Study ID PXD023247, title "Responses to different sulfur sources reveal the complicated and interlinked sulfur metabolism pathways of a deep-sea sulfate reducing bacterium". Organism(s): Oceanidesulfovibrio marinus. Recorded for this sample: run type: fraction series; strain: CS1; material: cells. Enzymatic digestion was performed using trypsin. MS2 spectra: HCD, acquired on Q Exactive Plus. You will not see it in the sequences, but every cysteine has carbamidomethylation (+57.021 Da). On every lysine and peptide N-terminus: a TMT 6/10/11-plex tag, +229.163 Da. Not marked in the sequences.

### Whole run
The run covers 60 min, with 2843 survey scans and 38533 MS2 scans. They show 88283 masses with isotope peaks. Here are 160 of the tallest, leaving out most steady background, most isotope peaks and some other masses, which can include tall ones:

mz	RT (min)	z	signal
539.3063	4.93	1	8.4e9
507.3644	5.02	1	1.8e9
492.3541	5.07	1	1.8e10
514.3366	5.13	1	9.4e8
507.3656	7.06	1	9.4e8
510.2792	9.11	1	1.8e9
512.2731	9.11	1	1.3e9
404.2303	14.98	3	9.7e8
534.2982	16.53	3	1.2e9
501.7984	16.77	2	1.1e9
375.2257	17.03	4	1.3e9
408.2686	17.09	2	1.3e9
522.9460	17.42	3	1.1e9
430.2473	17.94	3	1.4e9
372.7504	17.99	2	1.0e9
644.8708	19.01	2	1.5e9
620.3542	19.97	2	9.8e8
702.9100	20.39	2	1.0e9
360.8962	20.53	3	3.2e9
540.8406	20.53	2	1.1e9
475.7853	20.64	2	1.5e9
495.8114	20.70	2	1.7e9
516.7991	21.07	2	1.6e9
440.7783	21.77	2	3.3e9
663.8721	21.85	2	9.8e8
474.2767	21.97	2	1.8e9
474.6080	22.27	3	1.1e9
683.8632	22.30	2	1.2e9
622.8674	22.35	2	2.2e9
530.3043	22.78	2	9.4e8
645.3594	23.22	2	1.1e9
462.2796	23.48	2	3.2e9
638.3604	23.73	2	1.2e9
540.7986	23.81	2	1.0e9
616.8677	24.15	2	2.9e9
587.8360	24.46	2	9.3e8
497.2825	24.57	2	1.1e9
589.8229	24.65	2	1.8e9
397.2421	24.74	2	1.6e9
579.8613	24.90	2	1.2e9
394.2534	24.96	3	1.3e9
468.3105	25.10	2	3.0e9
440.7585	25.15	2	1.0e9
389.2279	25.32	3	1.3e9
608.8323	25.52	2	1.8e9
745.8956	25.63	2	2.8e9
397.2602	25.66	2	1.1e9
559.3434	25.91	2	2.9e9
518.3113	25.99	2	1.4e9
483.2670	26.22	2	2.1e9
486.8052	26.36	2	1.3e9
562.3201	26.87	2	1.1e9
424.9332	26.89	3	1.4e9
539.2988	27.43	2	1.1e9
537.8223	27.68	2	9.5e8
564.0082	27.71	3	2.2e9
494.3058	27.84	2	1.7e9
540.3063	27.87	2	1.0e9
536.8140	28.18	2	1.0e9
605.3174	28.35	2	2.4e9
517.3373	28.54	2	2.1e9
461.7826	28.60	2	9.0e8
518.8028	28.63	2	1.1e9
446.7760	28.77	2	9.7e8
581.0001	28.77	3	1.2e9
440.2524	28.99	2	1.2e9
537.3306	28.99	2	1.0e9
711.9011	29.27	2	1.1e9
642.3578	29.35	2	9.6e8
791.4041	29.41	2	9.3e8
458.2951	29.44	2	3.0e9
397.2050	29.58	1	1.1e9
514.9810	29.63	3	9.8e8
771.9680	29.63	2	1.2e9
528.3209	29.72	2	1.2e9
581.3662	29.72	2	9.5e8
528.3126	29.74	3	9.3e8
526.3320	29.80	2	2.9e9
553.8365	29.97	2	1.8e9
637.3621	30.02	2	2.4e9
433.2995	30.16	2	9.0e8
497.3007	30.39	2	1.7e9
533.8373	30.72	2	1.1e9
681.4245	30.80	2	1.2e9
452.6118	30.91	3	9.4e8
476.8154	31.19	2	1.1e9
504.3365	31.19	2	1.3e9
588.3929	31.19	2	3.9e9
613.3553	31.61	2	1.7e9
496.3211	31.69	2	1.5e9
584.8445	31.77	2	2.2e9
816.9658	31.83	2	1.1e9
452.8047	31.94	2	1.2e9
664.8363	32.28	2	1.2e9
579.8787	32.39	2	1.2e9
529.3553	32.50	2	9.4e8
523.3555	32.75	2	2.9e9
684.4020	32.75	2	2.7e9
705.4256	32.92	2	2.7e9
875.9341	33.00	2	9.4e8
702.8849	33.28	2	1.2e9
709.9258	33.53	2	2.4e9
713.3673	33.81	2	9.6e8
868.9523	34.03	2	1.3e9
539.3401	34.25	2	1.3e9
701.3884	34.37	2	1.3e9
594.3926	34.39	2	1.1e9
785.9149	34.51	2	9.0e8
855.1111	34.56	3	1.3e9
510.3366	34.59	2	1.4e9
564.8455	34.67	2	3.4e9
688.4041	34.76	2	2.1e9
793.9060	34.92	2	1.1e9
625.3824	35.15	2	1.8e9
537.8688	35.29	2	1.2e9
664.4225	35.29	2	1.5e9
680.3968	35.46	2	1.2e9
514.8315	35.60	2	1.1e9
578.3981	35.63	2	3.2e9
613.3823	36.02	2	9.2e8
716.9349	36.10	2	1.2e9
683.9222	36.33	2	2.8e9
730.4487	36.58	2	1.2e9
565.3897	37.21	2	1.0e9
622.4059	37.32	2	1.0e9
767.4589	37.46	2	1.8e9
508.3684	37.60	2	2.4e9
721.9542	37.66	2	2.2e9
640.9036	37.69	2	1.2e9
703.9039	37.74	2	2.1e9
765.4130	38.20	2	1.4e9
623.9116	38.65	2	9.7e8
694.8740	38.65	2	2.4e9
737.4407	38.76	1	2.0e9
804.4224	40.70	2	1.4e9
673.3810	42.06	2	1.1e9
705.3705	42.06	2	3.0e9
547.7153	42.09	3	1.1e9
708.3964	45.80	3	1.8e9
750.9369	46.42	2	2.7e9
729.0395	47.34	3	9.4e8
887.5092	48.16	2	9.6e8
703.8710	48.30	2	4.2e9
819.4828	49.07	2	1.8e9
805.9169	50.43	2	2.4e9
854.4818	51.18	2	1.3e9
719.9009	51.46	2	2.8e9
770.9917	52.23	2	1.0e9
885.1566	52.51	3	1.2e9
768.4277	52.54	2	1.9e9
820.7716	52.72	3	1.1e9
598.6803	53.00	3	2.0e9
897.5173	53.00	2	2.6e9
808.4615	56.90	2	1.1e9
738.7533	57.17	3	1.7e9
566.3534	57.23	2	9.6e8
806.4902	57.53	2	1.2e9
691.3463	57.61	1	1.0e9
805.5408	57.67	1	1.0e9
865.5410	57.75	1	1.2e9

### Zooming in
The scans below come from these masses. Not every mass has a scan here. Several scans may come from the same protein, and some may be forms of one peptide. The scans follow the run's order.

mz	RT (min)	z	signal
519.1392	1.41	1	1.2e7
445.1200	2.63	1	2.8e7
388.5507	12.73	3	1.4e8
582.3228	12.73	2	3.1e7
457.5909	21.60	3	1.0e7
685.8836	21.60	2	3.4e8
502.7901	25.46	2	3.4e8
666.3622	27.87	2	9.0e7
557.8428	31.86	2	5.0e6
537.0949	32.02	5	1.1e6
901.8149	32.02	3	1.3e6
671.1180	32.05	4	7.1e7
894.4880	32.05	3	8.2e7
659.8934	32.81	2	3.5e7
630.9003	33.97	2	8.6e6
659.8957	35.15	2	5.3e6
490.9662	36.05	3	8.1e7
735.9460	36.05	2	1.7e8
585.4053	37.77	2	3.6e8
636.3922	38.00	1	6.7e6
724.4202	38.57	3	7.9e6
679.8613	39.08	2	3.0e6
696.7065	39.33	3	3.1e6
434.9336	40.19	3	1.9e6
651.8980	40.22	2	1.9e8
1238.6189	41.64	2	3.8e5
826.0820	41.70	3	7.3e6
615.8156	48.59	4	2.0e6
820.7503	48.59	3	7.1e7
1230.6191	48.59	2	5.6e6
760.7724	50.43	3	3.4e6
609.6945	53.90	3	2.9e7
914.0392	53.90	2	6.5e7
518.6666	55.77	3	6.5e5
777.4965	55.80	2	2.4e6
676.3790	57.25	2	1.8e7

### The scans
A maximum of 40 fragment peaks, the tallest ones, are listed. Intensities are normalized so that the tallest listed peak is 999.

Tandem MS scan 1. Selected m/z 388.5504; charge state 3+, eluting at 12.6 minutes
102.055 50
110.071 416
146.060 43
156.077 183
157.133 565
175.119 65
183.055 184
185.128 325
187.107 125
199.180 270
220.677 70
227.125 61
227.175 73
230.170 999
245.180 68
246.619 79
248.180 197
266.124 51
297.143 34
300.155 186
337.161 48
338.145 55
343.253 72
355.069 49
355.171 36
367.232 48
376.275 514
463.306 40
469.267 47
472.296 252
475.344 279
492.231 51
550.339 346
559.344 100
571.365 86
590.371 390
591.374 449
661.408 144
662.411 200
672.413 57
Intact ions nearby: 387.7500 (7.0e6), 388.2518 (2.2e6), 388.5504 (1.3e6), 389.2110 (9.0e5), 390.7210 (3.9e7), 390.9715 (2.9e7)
Peak assignments:
y1: 156.077
y3: 355.171
y4: 492.231
y4++: 246.619
y5++: 297.143
b1: 343.253
b2: 472.296
b3: 571.365
b4: 672.413
b6++: 469.267
y3-H2O: 337.161
y3-NH3: 338.145
immonium E: 102.055
immonium H: 110.071
cleaved tag: 230.170
Assignment: IEVTHQAH
Confidence: confident, 99%
From: 4-hydroxy-tetrahydrodipicolinate reductase (dapB, A0ABX6NEU1)

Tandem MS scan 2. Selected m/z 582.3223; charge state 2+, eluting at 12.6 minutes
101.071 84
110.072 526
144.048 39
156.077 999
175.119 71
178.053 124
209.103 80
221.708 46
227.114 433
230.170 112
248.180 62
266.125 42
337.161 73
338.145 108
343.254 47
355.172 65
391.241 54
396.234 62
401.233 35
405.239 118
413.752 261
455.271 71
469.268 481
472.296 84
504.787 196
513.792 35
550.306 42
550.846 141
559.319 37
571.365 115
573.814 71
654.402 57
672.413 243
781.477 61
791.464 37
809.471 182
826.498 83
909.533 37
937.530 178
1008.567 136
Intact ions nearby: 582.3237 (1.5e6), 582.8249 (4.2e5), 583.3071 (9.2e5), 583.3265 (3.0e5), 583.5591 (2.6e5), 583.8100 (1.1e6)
The same neutral mass as scan 1, in a different charge state and at about the same time. The peaks in common include that scan's b1, b2, b3, b4, b6++, y1 and y3.
Peak assignments:
y1: 156.077
y2: 227.114
y3: 355.172
b1: 343.254
b2: 472.296
b3: 571.365
b4: 672.413
b5: 809.471
b5++: 405.239
b6: 937.530
b6++: 469.268
b7: 1008.567
b7++: 504.787
y2-H2O: 209.103
y3-H2O: 337.161
y3-NH3: 338.145
b4-H2O: 654.402
b5-H2O: 791.464
b5-H2O++: 396.234
a5: 781.477
a6: 909.533
precursor-NH3++: 573.814
internal HQ: 266.125
immonium Q: 101.071
immonium H: 110.072
cleaved tag: 230.170
Assignment: IEVTHQAH
Confidence: confident, 99%
From: 4-hydroxy-tetrahydrodipicolinate reductase (dapB, A0ABX6NEU1)

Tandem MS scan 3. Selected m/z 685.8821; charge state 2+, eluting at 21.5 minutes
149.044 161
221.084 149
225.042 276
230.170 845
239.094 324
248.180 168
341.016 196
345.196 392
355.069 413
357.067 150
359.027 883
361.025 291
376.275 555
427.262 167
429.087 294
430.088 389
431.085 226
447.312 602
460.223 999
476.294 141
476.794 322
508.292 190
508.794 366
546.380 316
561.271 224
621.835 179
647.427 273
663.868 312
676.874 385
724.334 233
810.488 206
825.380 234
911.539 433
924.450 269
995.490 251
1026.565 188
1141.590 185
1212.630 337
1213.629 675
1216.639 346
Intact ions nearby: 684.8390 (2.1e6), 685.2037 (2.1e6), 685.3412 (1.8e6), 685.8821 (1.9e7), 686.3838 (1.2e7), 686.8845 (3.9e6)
Peak assignments:
y1: 376.275
y2: 447.312
y3: 546.380
y4: 647.427
y5: 810.488
y6: 911.539
y7: 1026.565
b1: 345.196
b2: 460.223
b3: 561.271
b4: 724.334
b5: 825.380
b6: 924.450
b7: 995.490
precursor-H2O++: 676.874
cleaved tag: 230.170
Assignment: DDTYTVAK
Confidence: confident, 99%
From: Phosphotransacetylase family protein (DQK91_02045, A0A6P1ZLQ5)

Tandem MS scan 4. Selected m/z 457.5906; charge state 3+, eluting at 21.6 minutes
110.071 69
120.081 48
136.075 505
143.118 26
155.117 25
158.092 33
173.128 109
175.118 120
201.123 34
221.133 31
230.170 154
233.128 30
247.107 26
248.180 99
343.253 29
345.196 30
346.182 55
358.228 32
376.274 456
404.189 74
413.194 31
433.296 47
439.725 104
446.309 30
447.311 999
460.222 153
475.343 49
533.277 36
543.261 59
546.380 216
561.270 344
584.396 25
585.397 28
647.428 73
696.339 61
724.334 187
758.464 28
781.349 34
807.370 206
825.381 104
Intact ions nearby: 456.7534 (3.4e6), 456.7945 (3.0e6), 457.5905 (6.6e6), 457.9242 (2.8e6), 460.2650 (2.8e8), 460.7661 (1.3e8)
The same neutral mass as scan 3, in a different charge state and at about the same time. The peaks in common include scan 3's b2, b3, b4, b5, y1, y2, y3 and y4.
Peak assignments:
y1: 376.274
y2: 447.311
y3: 546.380
y4: 647.428
b1: 345.196
b2: 460.222
b3: 561.270
b4: 724.334
b5: 825.381
b3-H2O: 543.261
b5-H2O: 807.370
a3: 533.277
a4: 696.339
internal TV-CO: 173.128
internal TV: 201.123
immonium Y: 136.075
cleaved tag: 230.170
Assignment: DDTYTVAK
Confidence: confident, 99%
From: Phosphotransacetylase family protein (DQK91_02045, A0A6P1ZLQ5)

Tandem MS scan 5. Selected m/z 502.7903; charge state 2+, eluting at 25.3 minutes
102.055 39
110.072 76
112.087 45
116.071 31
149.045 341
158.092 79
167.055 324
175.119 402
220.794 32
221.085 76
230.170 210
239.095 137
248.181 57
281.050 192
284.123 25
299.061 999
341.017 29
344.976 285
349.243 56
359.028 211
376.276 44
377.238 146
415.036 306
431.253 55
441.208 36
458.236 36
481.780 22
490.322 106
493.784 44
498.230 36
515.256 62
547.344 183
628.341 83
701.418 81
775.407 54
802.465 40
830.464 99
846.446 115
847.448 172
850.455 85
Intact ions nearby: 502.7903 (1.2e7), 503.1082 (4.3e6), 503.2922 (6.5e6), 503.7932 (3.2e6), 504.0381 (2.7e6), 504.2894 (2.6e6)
Peak assignments:
y1: 175.119
y4: 458.236
y5: 515.256
y6: 628.341
b1: 377.238
b2: 490.322
b3: 547.344
b5: 701.418
b6: 830.464
y1-NH3: 158.092
y4-NH3: 441.208
y5-NH3: 498.230
a1: 349.243
a6: 802.465
precursor-H2O++: 493.784
internal PGE: 284.123
immonium E: 102.055
immonium R-NH3: 112.087
cleaved tag: 230.170
Assignment: FLGPGER
Confidence: confident, 99%
From: 4-hydroxy-tetrahydrodipicolinate reductase (dapB, A0ABX6NEU1)

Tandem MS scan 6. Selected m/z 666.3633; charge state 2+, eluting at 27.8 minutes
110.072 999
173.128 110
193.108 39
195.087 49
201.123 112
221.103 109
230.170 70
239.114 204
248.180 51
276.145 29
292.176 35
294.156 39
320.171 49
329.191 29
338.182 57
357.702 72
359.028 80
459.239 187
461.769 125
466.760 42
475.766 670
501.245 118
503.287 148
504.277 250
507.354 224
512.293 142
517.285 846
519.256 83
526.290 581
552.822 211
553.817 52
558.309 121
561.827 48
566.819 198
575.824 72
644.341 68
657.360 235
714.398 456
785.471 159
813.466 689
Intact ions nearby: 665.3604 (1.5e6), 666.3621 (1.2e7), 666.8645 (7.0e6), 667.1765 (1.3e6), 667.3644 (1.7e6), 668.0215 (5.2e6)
Peak assignments:
y4: 519.256
b3: 459.239
b4: 558.309
b6: 714.398
b7: 813.466
b8++: 475.766
b9++: 526.290
b10++: 575.824
y4-H2O: 501.245
b8-H2O++: 466.760
b9-H2O++: 517.285
b10-H2O++: 566.819
a7: 785.471
precursor-H2O++: 657.360
internal TV-CO: 173.128
internal TV: 201.123
internal HT-H2O: 221.103
internal HT: 239.114
internal GVH: 294.156
internal VHT-H2O: 320.171
internal VHT: 338.182
immonium H: 110.072
cleaved tag: 230.170
Assignment: GGDVVGVHTVY
Confidence: confident, 99%
From: 4-hydroxy-tetrahydrodipicolinate reductase (dapB, A0ABX6NEU1)

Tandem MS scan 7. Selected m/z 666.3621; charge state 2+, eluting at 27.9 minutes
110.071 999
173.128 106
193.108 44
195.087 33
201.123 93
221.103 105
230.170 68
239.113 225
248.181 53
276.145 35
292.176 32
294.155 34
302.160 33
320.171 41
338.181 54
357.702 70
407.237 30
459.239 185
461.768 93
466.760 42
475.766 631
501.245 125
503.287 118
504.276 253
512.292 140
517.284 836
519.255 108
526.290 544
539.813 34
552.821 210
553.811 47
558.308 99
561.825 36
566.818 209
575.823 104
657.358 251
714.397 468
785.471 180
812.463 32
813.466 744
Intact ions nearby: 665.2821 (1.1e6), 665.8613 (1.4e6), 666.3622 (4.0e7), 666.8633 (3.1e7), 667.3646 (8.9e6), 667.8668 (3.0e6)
Same precursor as scan 6 and at about the same time. Shared peaks include that scan's b3, b4, b6, b7, b8++, b9++, b10++ and y4.
Peak assignments:
y4: 519.255
b3: 459.239
b4: 558.308
b6: 714.397
b7: 813.466
b8++: 475.766
b9++: 526.290
b10++: 575.823
y4-H2O: 501.245
b8-H2O++: 466.760
b9-H2O++: 517.284
b10-H2O++: 566.818
a7: 785.471
precursor-H2O++: 657.358
internal TV-CO: 173.128
internal TV: 201.123
internal HT-H2O: 221.103
internal HT: 239.113
internal GVH: 294.155
internal VHT-H2O: 320.171
internal VHT: 338.181
immonium H: 110.071
cleaved tag: 230.170
Assignment: GGDVVGVHTVY
Confidence: confident, 99%
From: 4-hydroxy-tetrahydrodipicolinate reductase (dapB, A0ABX6NEU1)

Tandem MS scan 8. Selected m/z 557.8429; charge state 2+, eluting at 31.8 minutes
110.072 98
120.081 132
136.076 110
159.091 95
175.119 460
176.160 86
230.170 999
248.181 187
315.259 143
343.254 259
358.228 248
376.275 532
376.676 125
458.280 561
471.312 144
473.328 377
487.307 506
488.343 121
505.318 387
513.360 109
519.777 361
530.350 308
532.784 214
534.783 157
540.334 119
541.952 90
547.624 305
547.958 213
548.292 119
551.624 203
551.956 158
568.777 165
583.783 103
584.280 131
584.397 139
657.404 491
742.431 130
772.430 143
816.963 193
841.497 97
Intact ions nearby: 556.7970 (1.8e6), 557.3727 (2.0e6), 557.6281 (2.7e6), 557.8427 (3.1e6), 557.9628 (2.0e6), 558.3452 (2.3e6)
Peak assignments:
y1: 175.119
y6: 657.404
y7: 772.430
b1: 343.254
b2: 458.280
b5: 742.431
b6: 841.497
a1: 315.259
cleaved tag: 230.170
Assignment: LDGINVVR
Confidence: confident, 99%
From: Phosphotransacetylase family protein (DQK91_02045, A0A6P1ZLQ5)

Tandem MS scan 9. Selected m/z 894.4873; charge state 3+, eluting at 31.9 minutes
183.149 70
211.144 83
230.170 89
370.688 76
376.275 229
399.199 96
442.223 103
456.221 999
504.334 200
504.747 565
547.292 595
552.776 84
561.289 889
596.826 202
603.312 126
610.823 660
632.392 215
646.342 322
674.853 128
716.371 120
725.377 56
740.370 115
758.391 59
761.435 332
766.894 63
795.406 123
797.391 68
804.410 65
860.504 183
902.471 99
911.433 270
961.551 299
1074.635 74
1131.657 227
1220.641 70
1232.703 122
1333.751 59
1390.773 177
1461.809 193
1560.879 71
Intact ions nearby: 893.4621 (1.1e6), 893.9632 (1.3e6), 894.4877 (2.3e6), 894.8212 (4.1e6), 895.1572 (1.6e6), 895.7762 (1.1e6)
Peak assignments:
y1: 376.275
y2: 504.334
y3: 632.392
y4: 761.435
y5: 860.504
y6: 961.551
y7: 1074.635
y8: 1131.657
y9: 1232.703
y10: 1333.751
y11: 1390.773
y12: 1461.809
y13: 1560.879
b4: 603.312
b5: 740.370
b5++: 370.688
b6: 797.391
b6++: 399.199
b7: 911.433
b7++: 456.221
b8++: 504.747
b9++: 561.289
b10: 1220.641
b10++: 610.823
b11++: 646.342
b12++: 674.853
b13++: 725.377
b15++: 804.410
b9-NH3++: 552.776
b13-H2O++: 716.371
b14-H2O++: 766.894
b15-H2O++: 795.406
b17-H2O++: 902.471
internal PL-CO: 183.149
internal PL: 211.144
cleaved tag: 230.170
Assignment: ACAAHGNPLVAGTTGLTVEQQK
Confidence: confident, 99%
From: 4-hydroxy-tetrahydrodipicolinate reductase (dapB, A0ABX6NEU1)

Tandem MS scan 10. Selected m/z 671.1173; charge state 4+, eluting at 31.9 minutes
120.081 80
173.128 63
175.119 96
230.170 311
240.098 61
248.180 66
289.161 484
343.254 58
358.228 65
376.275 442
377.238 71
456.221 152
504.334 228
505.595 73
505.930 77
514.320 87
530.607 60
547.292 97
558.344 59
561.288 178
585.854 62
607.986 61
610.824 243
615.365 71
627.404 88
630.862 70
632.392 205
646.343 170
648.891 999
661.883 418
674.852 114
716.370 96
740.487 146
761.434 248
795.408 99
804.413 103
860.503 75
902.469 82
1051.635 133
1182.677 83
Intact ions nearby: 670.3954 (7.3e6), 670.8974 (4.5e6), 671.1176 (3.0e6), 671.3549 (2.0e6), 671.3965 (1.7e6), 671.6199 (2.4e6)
Same neutral mass as scan 9, at another charge and at about the same time. The peaks in common include that scan's b11++, b12++, b15++, y1, y2, y3, y4 and y5.
Peak assignments:
y1: 376.275
y2: 504.334
y3: 632.392
y4: 761.434
y5: 860.503
b7++: 456.221
b9++: 561.288
b10++: 610.824
b11++: 646.343
b12++: 674.852
b15++: 804.413
y3-NH3: 615.365
b13-H2O++: 716.370
b15-H2O++: 795.408
b17-H2O++: 902.469
cleaved tag: 230.170
Assignment: ACAAHGNPLVAGTTGLTVEQQK
Confidence: confident, 99%
From: 4-hydroxy-tetrahydrodipicolinate reductase (dapB, A0ABX6NEU1)
Likely co-fragmented peptide: QGVLIPVDNR (2+), giving y1 175.119, y2 289.161, b3 514.320, b4 627.404, b5 740.487, b8 1051.635

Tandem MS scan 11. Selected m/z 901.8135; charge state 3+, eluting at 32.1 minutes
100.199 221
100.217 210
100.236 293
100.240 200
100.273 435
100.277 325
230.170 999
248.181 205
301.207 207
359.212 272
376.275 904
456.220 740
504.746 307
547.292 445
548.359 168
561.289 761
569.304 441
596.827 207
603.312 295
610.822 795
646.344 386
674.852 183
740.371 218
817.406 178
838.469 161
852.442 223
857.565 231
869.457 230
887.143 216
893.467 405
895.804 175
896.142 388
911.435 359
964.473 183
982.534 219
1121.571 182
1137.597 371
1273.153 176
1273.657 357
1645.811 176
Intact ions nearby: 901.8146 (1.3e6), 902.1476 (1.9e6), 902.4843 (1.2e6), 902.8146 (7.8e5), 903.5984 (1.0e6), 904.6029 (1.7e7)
Peak assignments:
y1: 376.275
y17++: 982.534
b1: 301.207
b4: 603.312
b5: 740.371
b7: 911.435
b7++: 456.220
b8++: 504.746
b9: 1121.571
b9++: 561.289
b10++: 610.822
b11++: 646.344
b12++: 674.852
b11-H2O: 1273.657
b16-NH3++: 852.442
precursor-H2O+++: 895.804
precursor-NH3+++: 896.142
cleaved tag: 230.170
Assignment: ACAAHGNPLVAGTTGLTVEQQK and a sodium ion in place of a proton (+21.982 Da), position not fixed by the fragments
Confidence: possible, 40%
From: 4-hydroxy-tetrahydrodipicolinate reductase (dapB, A0ABX6NEU1), if the peptide is right

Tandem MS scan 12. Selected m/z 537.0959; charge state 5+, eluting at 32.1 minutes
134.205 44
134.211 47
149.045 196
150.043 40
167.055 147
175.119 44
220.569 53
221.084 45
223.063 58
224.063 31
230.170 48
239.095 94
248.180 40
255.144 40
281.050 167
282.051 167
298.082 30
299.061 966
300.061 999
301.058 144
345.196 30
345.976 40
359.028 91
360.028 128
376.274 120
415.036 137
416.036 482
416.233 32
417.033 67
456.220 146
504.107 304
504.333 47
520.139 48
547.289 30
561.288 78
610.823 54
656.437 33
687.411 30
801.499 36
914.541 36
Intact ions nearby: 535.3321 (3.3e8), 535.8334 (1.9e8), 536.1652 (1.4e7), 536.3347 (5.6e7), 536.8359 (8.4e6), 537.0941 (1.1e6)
Same neutral mass as scan 10, in a different charge state and at about the same time. The peaks in common include that scan's b7++, b9++, b10++, y1 and y2.
Peak assignments:
y1: 376.274
y2: 504.333
b7++: 456.220
b9++: 561.288
b10++: 610.823
cleaved tag: 230.170
Assignment: ACAAHGNPLVAGTTGLTVEQQK
Confidence: possible, 60%
From: 4-hydroxy-tetrahydrodipicolinate reductase (dapB, A0ABX6NEU1), if the peptide is right

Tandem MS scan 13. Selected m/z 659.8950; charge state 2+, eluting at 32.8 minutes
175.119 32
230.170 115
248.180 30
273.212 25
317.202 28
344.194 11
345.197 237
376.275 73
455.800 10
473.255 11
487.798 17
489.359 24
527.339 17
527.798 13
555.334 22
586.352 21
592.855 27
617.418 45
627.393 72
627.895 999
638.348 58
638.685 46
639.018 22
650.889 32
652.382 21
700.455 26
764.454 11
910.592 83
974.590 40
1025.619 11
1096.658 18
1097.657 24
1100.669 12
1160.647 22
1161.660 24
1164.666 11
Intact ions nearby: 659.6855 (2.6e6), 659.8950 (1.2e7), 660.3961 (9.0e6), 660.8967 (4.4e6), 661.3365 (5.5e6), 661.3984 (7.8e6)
Peak assignments:
y1: 376.275
y2: 489.359
y4: 617.418
y5: 764.454
y7: 974.590
y7++: 487.798
b1: 345.197
b3: 555.334
y5-CH4SO: 700.455
y7-CH4SO: 910.592
y7-CH4SO++: 455.800
a1: 317.202
a3: 527.339
precursor-CH4SO++: 627.895
precursor-H2O++: 650.889
cleaved tag: 230.170
Assignment: DPLM[Oxidation]GAIK
Confidence: confident, 99%
From: Phosphotransacetylase family protein (DQK91_02045, A0A6P1ZLQ5)

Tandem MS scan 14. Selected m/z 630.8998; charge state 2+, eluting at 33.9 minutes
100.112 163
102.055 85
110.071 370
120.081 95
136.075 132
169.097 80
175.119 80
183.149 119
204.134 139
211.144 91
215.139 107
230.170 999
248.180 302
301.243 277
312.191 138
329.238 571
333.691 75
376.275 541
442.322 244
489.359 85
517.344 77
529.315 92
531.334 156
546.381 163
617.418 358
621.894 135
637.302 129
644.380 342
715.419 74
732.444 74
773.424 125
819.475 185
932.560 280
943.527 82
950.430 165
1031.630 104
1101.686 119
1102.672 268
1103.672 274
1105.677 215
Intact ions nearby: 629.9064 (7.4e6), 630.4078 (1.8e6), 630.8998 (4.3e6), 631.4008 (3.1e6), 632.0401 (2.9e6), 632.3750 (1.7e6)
Peak assignments:
y1: 376.275
y2: 489.359
y3: 546.381
y4: 617.418
y5: 732.444
y6: 819.475
y7: 932.560
b1: 329.238
b2: 442.322
b4: 644.380
b5: 715.419
a1: 301.243
precursor-H2O++: 621.894
cleaved tag: 230.170
Assignment: VLSDAGLK
Confidence: confident, 99%
From: Multifunctional fusion protein (bioA, A0ABX6NDY8)

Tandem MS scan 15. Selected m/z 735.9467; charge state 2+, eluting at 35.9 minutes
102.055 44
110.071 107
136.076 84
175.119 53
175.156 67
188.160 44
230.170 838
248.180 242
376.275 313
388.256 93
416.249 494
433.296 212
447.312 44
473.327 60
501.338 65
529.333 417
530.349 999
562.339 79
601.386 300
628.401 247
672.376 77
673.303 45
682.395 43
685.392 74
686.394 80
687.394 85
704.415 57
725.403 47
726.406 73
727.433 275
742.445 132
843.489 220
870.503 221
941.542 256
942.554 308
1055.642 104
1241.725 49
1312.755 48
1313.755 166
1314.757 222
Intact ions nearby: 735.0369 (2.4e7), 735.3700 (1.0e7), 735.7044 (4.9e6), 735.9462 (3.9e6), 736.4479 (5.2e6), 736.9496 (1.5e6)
Peak assignments:
y1: 376.275
y2: 433.296
y3: 530.349
y4: 601.386
y6: 843.489
y7: 942.554
y8: 1055.642
b1: 416.249
b2: 529.333
b3: 628.401
b4: 742.445
b5: 870.503
b6: 941.542
a1: 388.256
a2: 501.338
precursor-NH3++: 727.433
cleaved tag: 230.170
Assignment: WIVNQAPGK
Confidence: confident, 99%
From: 4-hydroxy-tetrahydrodipicolinate reductase (dapB, A0ABX6NEU1)

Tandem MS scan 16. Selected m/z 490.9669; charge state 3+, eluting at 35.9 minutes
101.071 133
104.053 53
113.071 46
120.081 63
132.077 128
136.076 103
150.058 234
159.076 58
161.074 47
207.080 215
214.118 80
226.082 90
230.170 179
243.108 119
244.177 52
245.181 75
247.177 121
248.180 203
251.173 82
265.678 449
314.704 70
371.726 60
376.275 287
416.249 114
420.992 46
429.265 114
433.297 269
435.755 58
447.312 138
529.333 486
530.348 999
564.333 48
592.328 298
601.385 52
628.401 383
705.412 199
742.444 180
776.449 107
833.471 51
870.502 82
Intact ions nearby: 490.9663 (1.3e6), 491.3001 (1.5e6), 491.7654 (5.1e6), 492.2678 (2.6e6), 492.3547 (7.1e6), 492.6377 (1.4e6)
The same neutral mass as scan 15, in a different charge state and at about the same time. Recurring here: that scan's b2, b3, b4, b5, y1, y2, y3 and y4.
Peak assignments:
y1: 376.275
y2: 433.297
y3: 530.348
y3++: 265.678
y4: 601.385
b1: 416.249
b2: 529.333
b3: 628.401
b4: 742.444
b5: 870.502
internal VN: 214.118
internal NQ: 243.108
immonium Q: 101.071
cleaved tag: 230.170
Assignment: WIVNQAPGK
Confidence: confident, 99%
From: 4-hydroxy-tetrahydrodipicolinate reductase (dapB, A0ABX6NEU1)

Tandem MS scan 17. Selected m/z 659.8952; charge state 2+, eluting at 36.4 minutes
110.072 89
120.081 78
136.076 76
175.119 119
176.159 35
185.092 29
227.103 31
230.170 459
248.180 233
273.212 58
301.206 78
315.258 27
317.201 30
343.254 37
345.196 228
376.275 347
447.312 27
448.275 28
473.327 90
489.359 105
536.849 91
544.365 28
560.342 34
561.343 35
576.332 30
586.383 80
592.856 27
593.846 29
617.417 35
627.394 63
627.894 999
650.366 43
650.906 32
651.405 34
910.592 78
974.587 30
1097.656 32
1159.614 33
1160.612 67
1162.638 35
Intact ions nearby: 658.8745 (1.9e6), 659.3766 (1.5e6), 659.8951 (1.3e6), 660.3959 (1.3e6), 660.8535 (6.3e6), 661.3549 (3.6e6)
The same precursor as scan 13, but 4 min later. The peaks in common include scan 13's b1, y1, y2, y4 and y7.
Peak assignments:
y1: 376.275
y2: 489.359
y4: 617.417
y7: 974.587
b1: 345.196
y7-CH4SO: 910.592
a1: 317.201
precursor-CH4SO++: 627.894
cleaved tag: 230.170
Assignment: DPLM[Oxidation]GAIK
Confidence: confident, 98%
From: Phosphotransacetylase family protein (DQK91_02045, A0A6P1ZLQ5)

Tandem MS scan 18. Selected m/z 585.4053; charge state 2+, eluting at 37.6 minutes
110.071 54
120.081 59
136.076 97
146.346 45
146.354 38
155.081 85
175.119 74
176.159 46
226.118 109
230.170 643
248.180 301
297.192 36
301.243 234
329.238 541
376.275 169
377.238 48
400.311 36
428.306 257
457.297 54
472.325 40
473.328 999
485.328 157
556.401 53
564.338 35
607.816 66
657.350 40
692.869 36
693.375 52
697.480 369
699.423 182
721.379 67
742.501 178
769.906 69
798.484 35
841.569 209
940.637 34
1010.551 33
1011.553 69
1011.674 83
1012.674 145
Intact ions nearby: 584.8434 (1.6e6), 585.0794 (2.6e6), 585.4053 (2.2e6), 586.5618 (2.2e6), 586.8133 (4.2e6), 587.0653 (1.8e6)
Peak assignments:
y1: 376.275
y2: 473.328
y5: 742.501
y6: 841.569
b1: 329.238
b2: 428.306
b3: 485.328
b5: 697.480
a1: 301.243
a2: 400.311
cleaved tag: 230.170
Assignment: VVGVIPK
Confidence: possible, 60%
From: Phosphotransacetylase family protein (DQK91_02045, A0A6P1ZLQ5), if the peptide is right

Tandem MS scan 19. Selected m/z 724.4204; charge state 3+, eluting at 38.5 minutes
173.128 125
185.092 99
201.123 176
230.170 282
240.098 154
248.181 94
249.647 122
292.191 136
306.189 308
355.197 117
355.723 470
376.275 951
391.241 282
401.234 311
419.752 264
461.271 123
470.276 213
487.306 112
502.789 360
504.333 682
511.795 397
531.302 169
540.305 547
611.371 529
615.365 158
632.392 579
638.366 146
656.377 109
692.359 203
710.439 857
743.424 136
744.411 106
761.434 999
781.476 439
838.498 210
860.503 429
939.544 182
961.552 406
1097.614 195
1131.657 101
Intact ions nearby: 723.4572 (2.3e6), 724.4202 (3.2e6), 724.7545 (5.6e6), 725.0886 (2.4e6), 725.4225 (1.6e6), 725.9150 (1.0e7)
Against scan 9, the neutral mass is about 510.20 Da lighter. Recurring here: scan 9's y1, y2, y3, y4, y5, y6 and y8. Moved by the same mass: that scan's b7 to 401.234 (b2 here), b10 to 710.439 (b5 here).
Peak assignments:
y1: 376.275
y2: 504.333
y3: 632.392
y4: 761.434
y5: 860.503
y6: 961.552
y8: 1131.657
b2: 401.234
b4: 611.371
b5: 710.439
b6: 781.476
b7: 838.498
b8: 939.544
b10: 1097.614
y2-NH3: 487.306
y3-NH3: 615.365
y4-H2O: 743.424
y4-NH3: 744.411
internal TV-CO: 173.128
internal TV: 201.123
cleaved tag: 230.170
Assignment: GNPLVAGTTGLTVEQQK
Confidence: confident, 99%
From: 4-hydroxy-tetrahydrodipicolinate reductase (dapB, A0ABX6NEU1)

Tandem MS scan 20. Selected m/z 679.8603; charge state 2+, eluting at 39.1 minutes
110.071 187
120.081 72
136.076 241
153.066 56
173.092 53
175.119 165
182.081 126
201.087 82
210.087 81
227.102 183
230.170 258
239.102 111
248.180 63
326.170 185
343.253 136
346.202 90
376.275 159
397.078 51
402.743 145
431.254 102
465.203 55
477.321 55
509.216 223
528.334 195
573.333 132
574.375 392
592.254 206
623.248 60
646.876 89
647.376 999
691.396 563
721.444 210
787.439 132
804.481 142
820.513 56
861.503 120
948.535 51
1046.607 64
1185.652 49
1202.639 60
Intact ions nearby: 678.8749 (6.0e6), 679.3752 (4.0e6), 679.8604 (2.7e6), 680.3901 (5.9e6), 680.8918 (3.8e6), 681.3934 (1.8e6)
Peak assignments:
y1: 182.081
y2: 239.102
b4: 528.334
b5: 691.396
b6: 804.481
b7: 861.503
b8: 948.535
immonium Y: 136.076
cleaved tag: 230.170
Assignment: AGGIYIGSTAGY
Confidence: confident, 99%
From: Phosphotransacetylase family protein (DQK91_02045, A0A6P1ZLQ5)

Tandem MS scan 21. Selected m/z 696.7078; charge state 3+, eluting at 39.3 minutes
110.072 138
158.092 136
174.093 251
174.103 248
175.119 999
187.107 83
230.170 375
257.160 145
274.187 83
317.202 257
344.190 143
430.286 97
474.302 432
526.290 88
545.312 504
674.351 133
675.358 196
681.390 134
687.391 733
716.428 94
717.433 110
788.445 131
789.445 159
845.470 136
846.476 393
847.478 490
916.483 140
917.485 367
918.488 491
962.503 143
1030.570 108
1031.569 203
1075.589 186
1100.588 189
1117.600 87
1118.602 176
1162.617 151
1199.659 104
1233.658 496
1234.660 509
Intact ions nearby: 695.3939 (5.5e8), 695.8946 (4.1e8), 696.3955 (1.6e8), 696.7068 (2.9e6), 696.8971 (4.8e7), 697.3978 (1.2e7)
Peak assignments:
y1: 175.119
b9++: 526.290
y1-NH3: 158.092
immonium H: 110.072
cleaved tag: 230.170
Assignment: GGDVVGVHTVYFLGPGER
Confidence: possible, 60%
From: 4-hydroxy-tetrahydrodipicolinate reductase (dapB, A0ABX6NEU1), if the peptide is right
Likely co-fragmented peptide: SIDELELSVR (2+), giving y2 274.187, b2 430.286, y4 474.302, b3 545.312, b4 674.351, y6 716.428, y7 845.470, b6 916.483

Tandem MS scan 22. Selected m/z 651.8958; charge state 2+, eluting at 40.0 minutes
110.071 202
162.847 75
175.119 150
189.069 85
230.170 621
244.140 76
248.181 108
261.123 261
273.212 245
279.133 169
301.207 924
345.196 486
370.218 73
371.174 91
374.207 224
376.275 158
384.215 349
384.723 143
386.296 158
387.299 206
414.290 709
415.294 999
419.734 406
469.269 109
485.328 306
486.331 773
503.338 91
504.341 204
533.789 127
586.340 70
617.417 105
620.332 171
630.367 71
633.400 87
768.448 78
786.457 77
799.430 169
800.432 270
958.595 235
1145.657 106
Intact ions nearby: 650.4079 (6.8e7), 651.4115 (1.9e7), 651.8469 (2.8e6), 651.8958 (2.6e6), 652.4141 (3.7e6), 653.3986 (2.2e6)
Against scan 13, this peptide measures about 16.00 Da lighter. The peaks in common include scan 13's b1, y1 and y4. Moved by the same mass: scan 13's y7 to 958.595.
Peak assignments:
y1: 376.275
y4: 617.417
y7: 958.595
b1: 345.196
cleaved tag: 230.170
Assignment: DPLMGAIK
Confidence: probable, 90%
From: Phosphotransacetylase family protein (DQK91_02045, A0A6P1ZLQ5)

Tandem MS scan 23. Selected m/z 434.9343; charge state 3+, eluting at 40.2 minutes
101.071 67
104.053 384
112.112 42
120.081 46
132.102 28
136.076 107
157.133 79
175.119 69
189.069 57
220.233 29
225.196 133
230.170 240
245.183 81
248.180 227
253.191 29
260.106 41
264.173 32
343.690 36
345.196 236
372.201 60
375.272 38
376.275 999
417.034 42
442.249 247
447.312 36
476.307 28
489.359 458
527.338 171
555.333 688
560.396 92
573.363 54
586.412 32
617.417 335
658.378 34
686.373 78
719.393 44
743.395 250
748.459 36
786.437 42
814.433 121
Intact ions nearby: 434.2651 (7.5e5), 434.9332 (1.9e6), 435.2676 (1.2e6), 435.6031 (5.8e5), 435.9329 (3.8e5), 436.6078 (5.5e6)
Same neutral mass as scan 22, at another charge and at about the same time. The peaks in common include scan 22's b1, y1 and y4.
Peak assignments:
y1: 376.275
y2: 489.359
y2++: 245.183
y3: 560.396
y4: 617.417
y5: 748.459
b1: 345.196
b2: 442.249
b3: 555.333
b4: 686.373
b5: 743.395
b6: 814.433
a3: 527.338
a4: 658.378
a6: 786.437
internal MG: 189.069
internal MGA: 260.106
immonium M: 104.053
cleaved tag: 230.170
Assignment: DPLMGAIK
Confidence: confident, 99%
From: Phosphotransacetylase family protein (DQK91_02045, A0A6P1ZLQ5)

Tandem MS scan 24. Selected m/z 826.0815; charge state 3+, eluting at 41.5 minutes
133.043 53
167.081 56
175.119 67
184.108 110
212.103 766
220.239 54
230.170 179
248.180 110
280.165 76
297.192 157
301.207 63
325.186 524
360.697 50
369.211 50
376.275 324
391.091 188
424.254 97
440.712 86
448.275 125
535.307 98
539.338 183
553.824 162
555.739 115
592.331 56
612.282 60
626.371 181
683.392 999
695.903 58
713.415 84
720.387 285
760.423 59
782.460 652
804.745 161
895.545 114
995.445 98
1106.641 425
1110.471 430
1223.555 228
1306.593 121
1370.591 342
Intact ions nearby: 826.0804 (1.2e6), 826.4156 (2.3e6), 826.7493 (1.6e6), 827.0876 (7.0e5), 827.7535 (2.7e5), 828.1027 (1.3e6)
Peak assignments:
y1: 376.275
y2: 539.338
y3: 626.371
y4: 683.392
y5: 782.460
y6: 895.545
y8: 1106.641
y8++: 553.824
b1: 301.207
b2: 448.275
b3: 535.307
b4: 592.331
b5: 720.387
b7: 995.445
b8: 1110.471
b9: 1223.555
b10: 1370.591
b10-CH4SO: 1306.593
precursor-CH4SO+++: 804.745
internal PN-CO: 184.108
internal PN: 212.103
internal PNI: 325.186
internal CDD: 391.091
internal PNIV: 424.254
immonium C(cam): 133.043
cleaved tag: 230.170
Assignment: AFSGQCDDLM[Oxidation]PNIVGSYK
Confidence: confident, 99%
From: Phosphotransacetylase family protein (DQK91_02045, A0A6P1ZLQ5)

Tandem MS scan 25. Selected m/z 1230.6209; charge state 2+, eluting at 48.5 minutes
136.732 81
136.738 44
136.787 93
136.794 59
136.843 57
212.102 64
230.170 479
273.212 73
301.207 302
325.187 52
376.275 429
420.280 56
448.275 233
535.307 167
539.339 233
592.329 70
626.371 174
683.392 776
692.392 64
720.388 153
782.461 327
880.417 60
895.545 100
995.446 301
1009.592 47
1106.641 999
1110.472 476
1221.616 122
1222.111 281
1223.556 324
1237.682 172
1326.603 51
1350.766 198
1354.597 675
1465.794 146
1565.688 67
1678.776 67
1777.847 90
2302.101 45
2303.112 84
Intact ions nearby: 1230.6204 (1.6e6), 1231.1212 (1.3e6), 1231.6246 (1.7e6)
Against scan 24, this peptide measures about 16.00 Da lighter. Shared peaks include that scan's b9, y1, y2, y3, y4, y5, y6 and y8. Moved by the same mass: scan 24's b10 to 1354.597.
Peak assignments:
y1: 376.275
y2: 539.339
y3: 626.371
y4: 683.392
y5: 782.461
y6: 895.545
y7: 1009.592
y8: 1106.641
y9: 1237.682
y10: 1350.766
y11: 1465.794
b1: 301.207
b2: 448.275
b3: 535.307
b4: 592.329
b5: 720.388
b6: 880.417
b7: 995.446
b8: 1110.472
b9: 1223.556
b10: 1354.597
b12: 1565.688
b13: 1678.776
b14: 1777.847
a1: 273.212
a2: 420.280
a5: 692.392
a10: 1326.603
precursor-H2O++: 1221.616
precursor-NH3++: 1222.111
internal PN: 212.102
internal PNI: 325.187
cleaved tag: 230.170
Assignment: AFSGQCDDLMPNIVGSYK
Confidence: confident, 99%
From: Phosphotransacetylase family protein (DQK91_02045, A0A6P1ZLQ5)

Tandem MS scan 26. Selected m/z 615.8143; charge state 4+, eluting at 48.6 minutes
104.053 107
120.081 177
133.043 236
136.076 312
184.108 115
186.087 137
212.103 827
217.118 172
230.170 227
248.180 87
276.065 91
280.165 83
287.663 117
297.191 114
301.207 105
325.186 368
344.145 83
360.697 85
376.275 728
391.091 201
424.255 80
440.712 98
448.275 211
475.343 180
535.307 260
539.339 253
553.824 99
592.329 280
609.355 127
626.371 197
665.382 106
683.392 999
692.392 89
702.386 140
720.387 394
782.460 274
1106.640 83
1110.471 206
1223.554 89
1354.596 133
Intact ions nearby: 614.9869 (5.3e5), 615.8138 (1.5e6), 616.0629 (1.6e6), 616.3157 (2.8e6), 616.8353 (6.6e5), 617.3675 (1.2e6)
The same neutral mass as scan 25, in a different charge state and at about the same time. The peaks in common include that scan's b9, b10, y1, y2, y3, y4, y5 and y8.
Peak assignments:
y1: 376.275
y2: 539.339
y3: 626.371
y4: 683.392
y5: 782.460
y8: 1106.640
y8++: 553.824
b1: 301.207
b2: 448.275
b3: 535.307
b4: 592.329
b5: 720.387
b8: 1110.471
b9: 1223.554
b10: 1354.596
y4-H2O: 665.382
a5: 692.392
internal PN-CO: 184.108
internal GQ: 186.087
internal PN: 212.103
internal CD: 276.065
internal PNI: 325.186
internal DDL: 344.145
internal CDD: 391.091
internal PNIV: 424.255
immonium M: 104.053
immonium F: 120.081
immonium C(cam): 133.043
immonium Y: 136.076
cleaved tag: 230.170
Assignment: AFSGQCDDLMPNIVGSYK
Confidence: confident, 99%
From: Phosphotransacetylase family protein (DQK91_02045, A0A6P1ZLQ5)

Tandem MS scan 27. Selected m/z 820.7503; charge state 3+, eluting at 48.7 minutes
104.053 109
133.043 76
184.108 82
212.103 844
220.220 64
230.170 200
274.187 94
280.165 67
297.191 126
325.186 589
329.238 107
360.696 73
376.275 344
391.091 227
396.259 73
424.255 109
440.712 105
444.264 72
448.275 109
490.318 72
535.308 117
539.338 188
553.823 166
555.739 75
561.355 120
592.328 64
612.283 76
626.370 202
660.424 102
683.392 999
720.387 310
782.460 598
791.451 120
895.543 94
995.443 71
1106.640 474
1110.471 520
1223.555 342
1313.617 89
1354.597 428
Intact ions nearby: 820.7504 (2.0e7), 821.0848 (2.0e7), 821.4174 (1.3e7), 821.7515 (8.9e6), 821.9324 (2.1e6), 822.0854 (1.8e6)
The same neutral mass as scan 26, at another charge and at about the same time. Shared peaks include that scan's b10, y1, y2, y3, y4, y5, y8 and y8++.
Peak assignments:
y1: 376.275
y2: 539.338
y3: 626.370
y4: 683.392
y5: 782.460
y6: 895.543
y8: 1106.640
y8++: 553.823
b2: 448.275
b3: 535.308
b4: 592.328
b5: 720.387
b7: 995.443
b8: 1110.471
b9: 1223.555
b10: 1354.597
internal PN-CO: 184.108
internal PN: 212.103
internal PNI: 325.186
internal CDD: 391.091
internal PNIV: 424.255
immonium M: 104.053
immonium C(cam): 133.043
cleaved tag: 230.170
Assignment: AFSGQCDDLMPNIVGSYK
Confidence: confident, 99%
From: Phosphotransacetylase family protein (DQK91_02045, A0A6P1ZLQ5)

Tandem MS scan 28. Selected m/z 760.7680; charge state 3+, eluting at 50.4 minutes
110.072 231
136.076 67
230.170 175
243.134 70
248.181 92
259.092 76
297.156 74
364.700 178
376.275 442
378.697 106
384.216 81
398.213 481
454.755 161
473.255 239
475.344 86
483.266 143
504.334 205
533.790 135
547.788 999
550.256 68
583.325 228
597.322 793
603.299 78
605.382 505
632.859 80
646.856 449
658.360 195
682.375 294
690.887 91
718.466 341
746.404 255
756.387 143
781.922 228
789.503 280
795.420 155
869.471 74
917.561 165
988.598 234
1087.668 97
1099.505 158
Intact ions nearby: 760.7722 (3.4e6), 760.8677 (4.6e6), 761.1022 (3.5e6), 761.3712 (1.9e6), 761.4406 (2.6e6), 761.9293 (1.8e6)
Peak assignments:
y1: 376.275
y2: 504.334
y3: 605.382
y4: 718.466
y5: 789.503
y6: 917.561
y7: 988.598
y8: 1087.668
b4: 658.360
b5: 795.420
b5++: 398.213
b6++: 454.755
b7++: 483.266
b8++: 547.788
b9++: 597.322
b10++: 646.856
b11++: 682.375
b12++: 746.404
b13++: 781.922
immonium H: 110.072
cleaved tag: 230.170
Assignment: EEVAHIGEVVAQAITQK
Confidence: confident, 99%
From: Multifunctional fusion protein (bioA, A0ABX6NDY8)
Likely co-fragmented peptide: ENPWLEEVELQDSAAPFHDWNQR (4+), giving b2 473.255, y4 603.299, b4 756.387, b5 869.471, y8 1099.505

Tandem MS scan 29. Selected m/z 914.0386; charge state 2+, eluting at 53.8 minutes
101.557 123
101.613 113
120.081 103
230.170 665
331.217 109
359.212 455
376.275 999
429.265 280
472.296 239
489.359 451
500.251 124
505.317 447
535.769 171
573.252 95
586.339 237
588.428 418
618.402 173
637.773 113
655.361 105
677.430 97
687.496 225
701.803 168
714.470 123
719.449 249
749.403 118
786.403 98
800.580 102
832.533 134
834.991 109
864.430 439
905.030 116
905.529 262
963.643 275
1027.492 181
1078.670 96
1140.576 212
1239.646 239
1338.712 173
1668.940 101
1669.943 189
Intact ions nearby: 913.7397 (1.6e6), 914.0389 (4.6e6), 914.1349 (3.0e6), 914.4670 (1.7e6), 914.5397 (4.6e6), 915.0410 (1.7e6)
Peak assignments:
y1: 376.275
y2: 489.359
y3: 588.428
y4: 687.496
y5: 800.580
y6: 963.643
y7: 1078.670
b1: 359.212
b2: 472.296
b3: 586.339
b4: 749.403
b5: 864.430
b6: 1027.492
b7: 1140.576
b8: 1239.646
b9: 1338.712
a1: 331.217
precursor-H2O++: 905.030
precursor-NH3++: 905.529
cleaved tag: 230.170
Assignment: ELNYDYLVVLK
Confidence: confident, 99%
From: Phosphotransacetylase family protein (DQK91_02045, A0A6P1ZLQ5)
Likely co-fragmented peptide: AQPEMDDEEAGLASSFLTLEK (3+), giving b2 429.265, y2 505.317, y3 618.402, b4 655.361, y4 719.449, b5 786.403, y5 832.533

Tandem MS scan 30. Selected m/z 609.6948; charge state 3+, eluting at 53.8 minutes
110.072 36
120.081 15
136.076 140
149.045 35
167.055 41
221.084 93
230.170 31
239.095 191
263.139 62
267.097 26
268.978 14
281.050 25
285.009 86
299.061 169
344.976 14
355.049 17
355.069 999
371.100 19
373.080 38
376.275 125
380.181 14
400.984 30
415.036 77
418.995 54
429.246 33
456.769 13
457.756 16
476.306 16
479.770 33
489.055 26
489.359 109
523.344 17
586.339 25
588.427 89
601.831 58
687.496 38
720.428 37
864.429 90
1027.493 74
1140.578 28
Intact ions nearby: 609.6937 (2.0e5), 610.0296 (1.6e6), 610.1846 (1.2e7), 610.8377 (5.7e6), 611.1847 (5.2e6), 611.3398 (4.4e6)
The same neutral mass as scan 29, at another charge and at about the same time. Shared peaks include that scan's b3, b5, b6, b7, y1, y2, y3 and y4.
Peak assignments:
y1: 376.275
y2: 489.359
y3: 588.427
y4: 687.496
b3: 586.339
b5: 864.429
b6: 1027.493
b7: 1140.578
immonium Y: 136.076
cleaved tag: 230.170
Assignment: ELNYDYLVVLK
Confidence: confident, 99%
From: Phosphotransacetylase family protein (DQK91_02045, A0A6P1ZLQ5)

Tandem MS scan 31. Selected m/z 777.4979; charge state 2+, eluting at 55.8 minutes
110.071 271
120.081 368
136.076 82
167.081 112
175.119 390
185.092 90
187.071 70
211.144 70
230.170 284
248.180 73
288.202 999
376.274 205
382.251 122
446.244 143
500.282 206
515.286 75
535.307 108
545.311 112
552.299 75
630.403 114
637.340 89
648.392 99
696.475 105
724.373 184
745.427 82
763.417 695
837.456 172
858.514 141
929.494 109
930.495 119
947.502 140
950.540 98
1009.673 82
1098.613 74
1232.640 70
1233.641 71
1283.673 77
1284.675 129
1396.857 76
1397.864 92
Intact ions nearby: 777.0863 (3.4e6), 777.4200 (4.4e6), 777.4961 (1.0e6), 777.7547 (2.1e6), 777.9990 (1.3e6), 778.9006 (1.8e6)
Peak assignments:
y1: 175.119
y6: 696.475
y9: 1009.673
b2: 446.244
b3: 545.311
b5: 745.427
b6: 858.514
cleaved tag: 230.170
Assignment: SEVLSIPIIVVR
Confidence: probable, 90%
From: Phosphotransacetylase family protein (DQK91_02045, A0A6P1ZLQ5)

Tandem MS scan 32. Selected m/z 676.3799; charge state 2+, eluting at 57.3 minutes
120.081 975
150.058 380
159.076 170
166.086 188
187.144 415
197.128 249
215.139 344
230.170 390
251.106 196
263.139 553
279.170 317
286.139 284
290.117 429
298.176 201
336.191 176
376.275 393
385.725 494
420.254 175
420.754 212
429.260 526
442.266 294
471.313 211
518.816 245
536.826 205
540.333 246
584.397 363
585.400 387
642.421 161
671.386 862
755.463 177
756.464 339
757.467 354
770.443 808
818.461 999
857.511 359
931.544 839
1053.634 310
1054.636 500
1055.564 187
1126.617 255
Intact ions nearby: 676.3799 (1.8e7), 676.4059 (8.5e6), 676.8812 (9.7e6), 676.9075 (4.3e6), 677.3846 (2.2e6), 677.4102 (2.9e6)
Peak assignments:
y1: 150.058
y2: 251.106
b4: 671.386
b5: 818.461
b6: 931.544
y3-H2O: 290.117
immonium F: 120.081
cleaved tag: 230.170
Assignment: VVENFLIGTM
Confidence: confident, 99%
From: Phosphotransacetylase family protein (DQK91_02045, A0A6P1ZLQ5)

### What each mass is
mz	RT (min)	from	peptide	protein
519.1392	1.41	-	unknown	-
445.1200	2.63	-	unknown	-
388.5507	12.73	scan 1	IEVTHQAH	dapB
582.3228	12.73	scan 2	IEVTHQAH	dapB
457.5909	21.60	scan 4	DDTYTVAK	Phosphotransacetylase family protein (A0A6P1ZLQ5)
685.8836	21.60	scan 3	DDTYTVAK	Phosphotransacetylase family protein (A0A6P1ZLQ5)
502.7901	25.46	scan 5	FLGPGER	dapB
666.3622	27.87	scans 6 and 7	GGDVVGVHTVY	dapB
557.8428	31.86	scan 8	LDGINVVR	Phosphotransacetylase family protein (A0A6P1ZLQ5)
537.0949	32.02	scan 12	ACAAHGNPLVAGTTGLTVEQQK (uncertain)	dapB, if the peptide is right
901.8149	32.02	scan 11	ACAAHGNPLVAGTTGLTVEQQK and a sodium ion in place of a proton (+21.982 Da), position not fixed by the fragments (only a guess)	dapB, if the peptide is right
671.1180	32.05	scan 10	ACAAHGNPLVAGTTGLTVEQQK	dapB
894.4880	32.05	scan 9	ACAAHGNPLVAGTTGLTVEQQK	dapB
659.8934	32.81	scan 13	DPLM[Oxidation]GAIK	Phosphotransacetylase family protein (A0A6P1ZLQ5)
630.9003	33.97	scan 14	VLSDAGLK	bioA
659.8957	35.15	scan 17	DPLM[Oxidation]GAIK	Phosphotransacetylase family protein (A0A6P1ZLQ5)
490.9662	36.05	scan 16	WIVNQAPGK	dapB
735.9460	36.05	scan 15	WIVNQAPGK	dapB
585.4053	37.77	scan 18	VVGVIPK (uncertain)	Phosphotransacetylase family protein (A0A6P1ZLQ5), if the peptide is right
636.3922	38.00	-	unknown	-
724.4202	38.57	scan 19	GNPLVAGTTGLTVEQQK	dapB
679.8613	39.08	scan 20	AGGIYIGSTAGY	Phosphotransacetylase family protein (A0A6P1ZLQ5)
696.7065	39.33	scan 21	GGDVVGVHTVYFLGPGER (uncertain)	dapB, if the peptide is right
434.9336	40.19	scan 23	DPLMGAIK	Phosphotransacetylase family protein (A0A6P1ZLQ5)
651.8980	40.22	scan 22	DPLMGAIK	Phosphotransacetylase family protein (A0A6P1ZLQ5)
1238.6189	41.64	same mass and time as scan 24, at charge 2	AFSGQCDDLM[Oxidation]PNIVGSYK	Phosphotransacetylase family protein (A0A6P1ZLQ5)
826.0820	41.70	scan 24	AFSGQCDDLM[Oxidation]PNIVGSYK	Phosphotransacetylase family protein (A0A6P1ZLQ5)
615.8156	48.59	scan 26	AFSGQCDDLMPNIVGSYK	Phosphotransacetylase family protein (A0A6P1ZLQ5)
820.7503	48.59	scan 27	AFSGQCDDLMPNIVGSYK	Phosphotransacetylase family protein (A0A6P1ZLQ5)
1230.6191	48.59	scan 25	AFSGQCDDLMPNIVGSYK	Phosphotransacetylase family protein (A0A6P1ZLQ5)
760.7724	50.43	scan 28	EEVAHIGEVVAQAITQK	bioA
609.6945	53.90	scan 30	ELNYDYLVVLK	Phosphotransacetylase family protein (A0A6P1ZLQ5)
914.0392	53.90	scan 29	ELNYDYLVVLK	Phosphotransacetylase family protein (A0A6P1ZLQ5)
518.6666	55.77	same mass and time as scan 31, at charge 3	SEVLSIPIIVVR	Phosphotransacetylase family protein (A0A6P1ZLQ5)
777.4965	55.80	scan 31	SEVLSIPIIVVR	Phosphotransacetylase family protein (A0A6P1ZLQ5)
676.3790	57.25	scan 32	VVENFLIGTM	Phosphotransacetylase family protein (A0A6P1ZLQ5)

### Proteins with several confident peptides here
- Scans 1, 2, 5, 6, 7, 9, 10, 15, 16 and 19: 6 peptides of 4-hydroxy-tetrahydrodipicolinate reductase (dapB, A0ABX6NEU1). These scans cover residues 81-102, 203-228 and 243-251 of its 260 residues. Scans 11, 12 and 21 may belong here too.
- Scans 3, 4, 8, 13, 17, 20, 22, 23, 24, 25, 26, 27, 29, 30, 31 and 32: 8 peptides of Phosphotransacetylase family protein (DQK91_02045, A0A6P1ZLQ5). These scans cover residues 2-13, 85-102, 127-134, 149-159, 204-211, 233-242 and 296-315 of its 354 residues. Scan 18 may belong here too.
- Scans 14 and 28: 2 peptides of Multifunctional fusion protein (bioA, A0ABX6NDY8). These scans cover residues 26-33 and 646-662 of its 666 residues.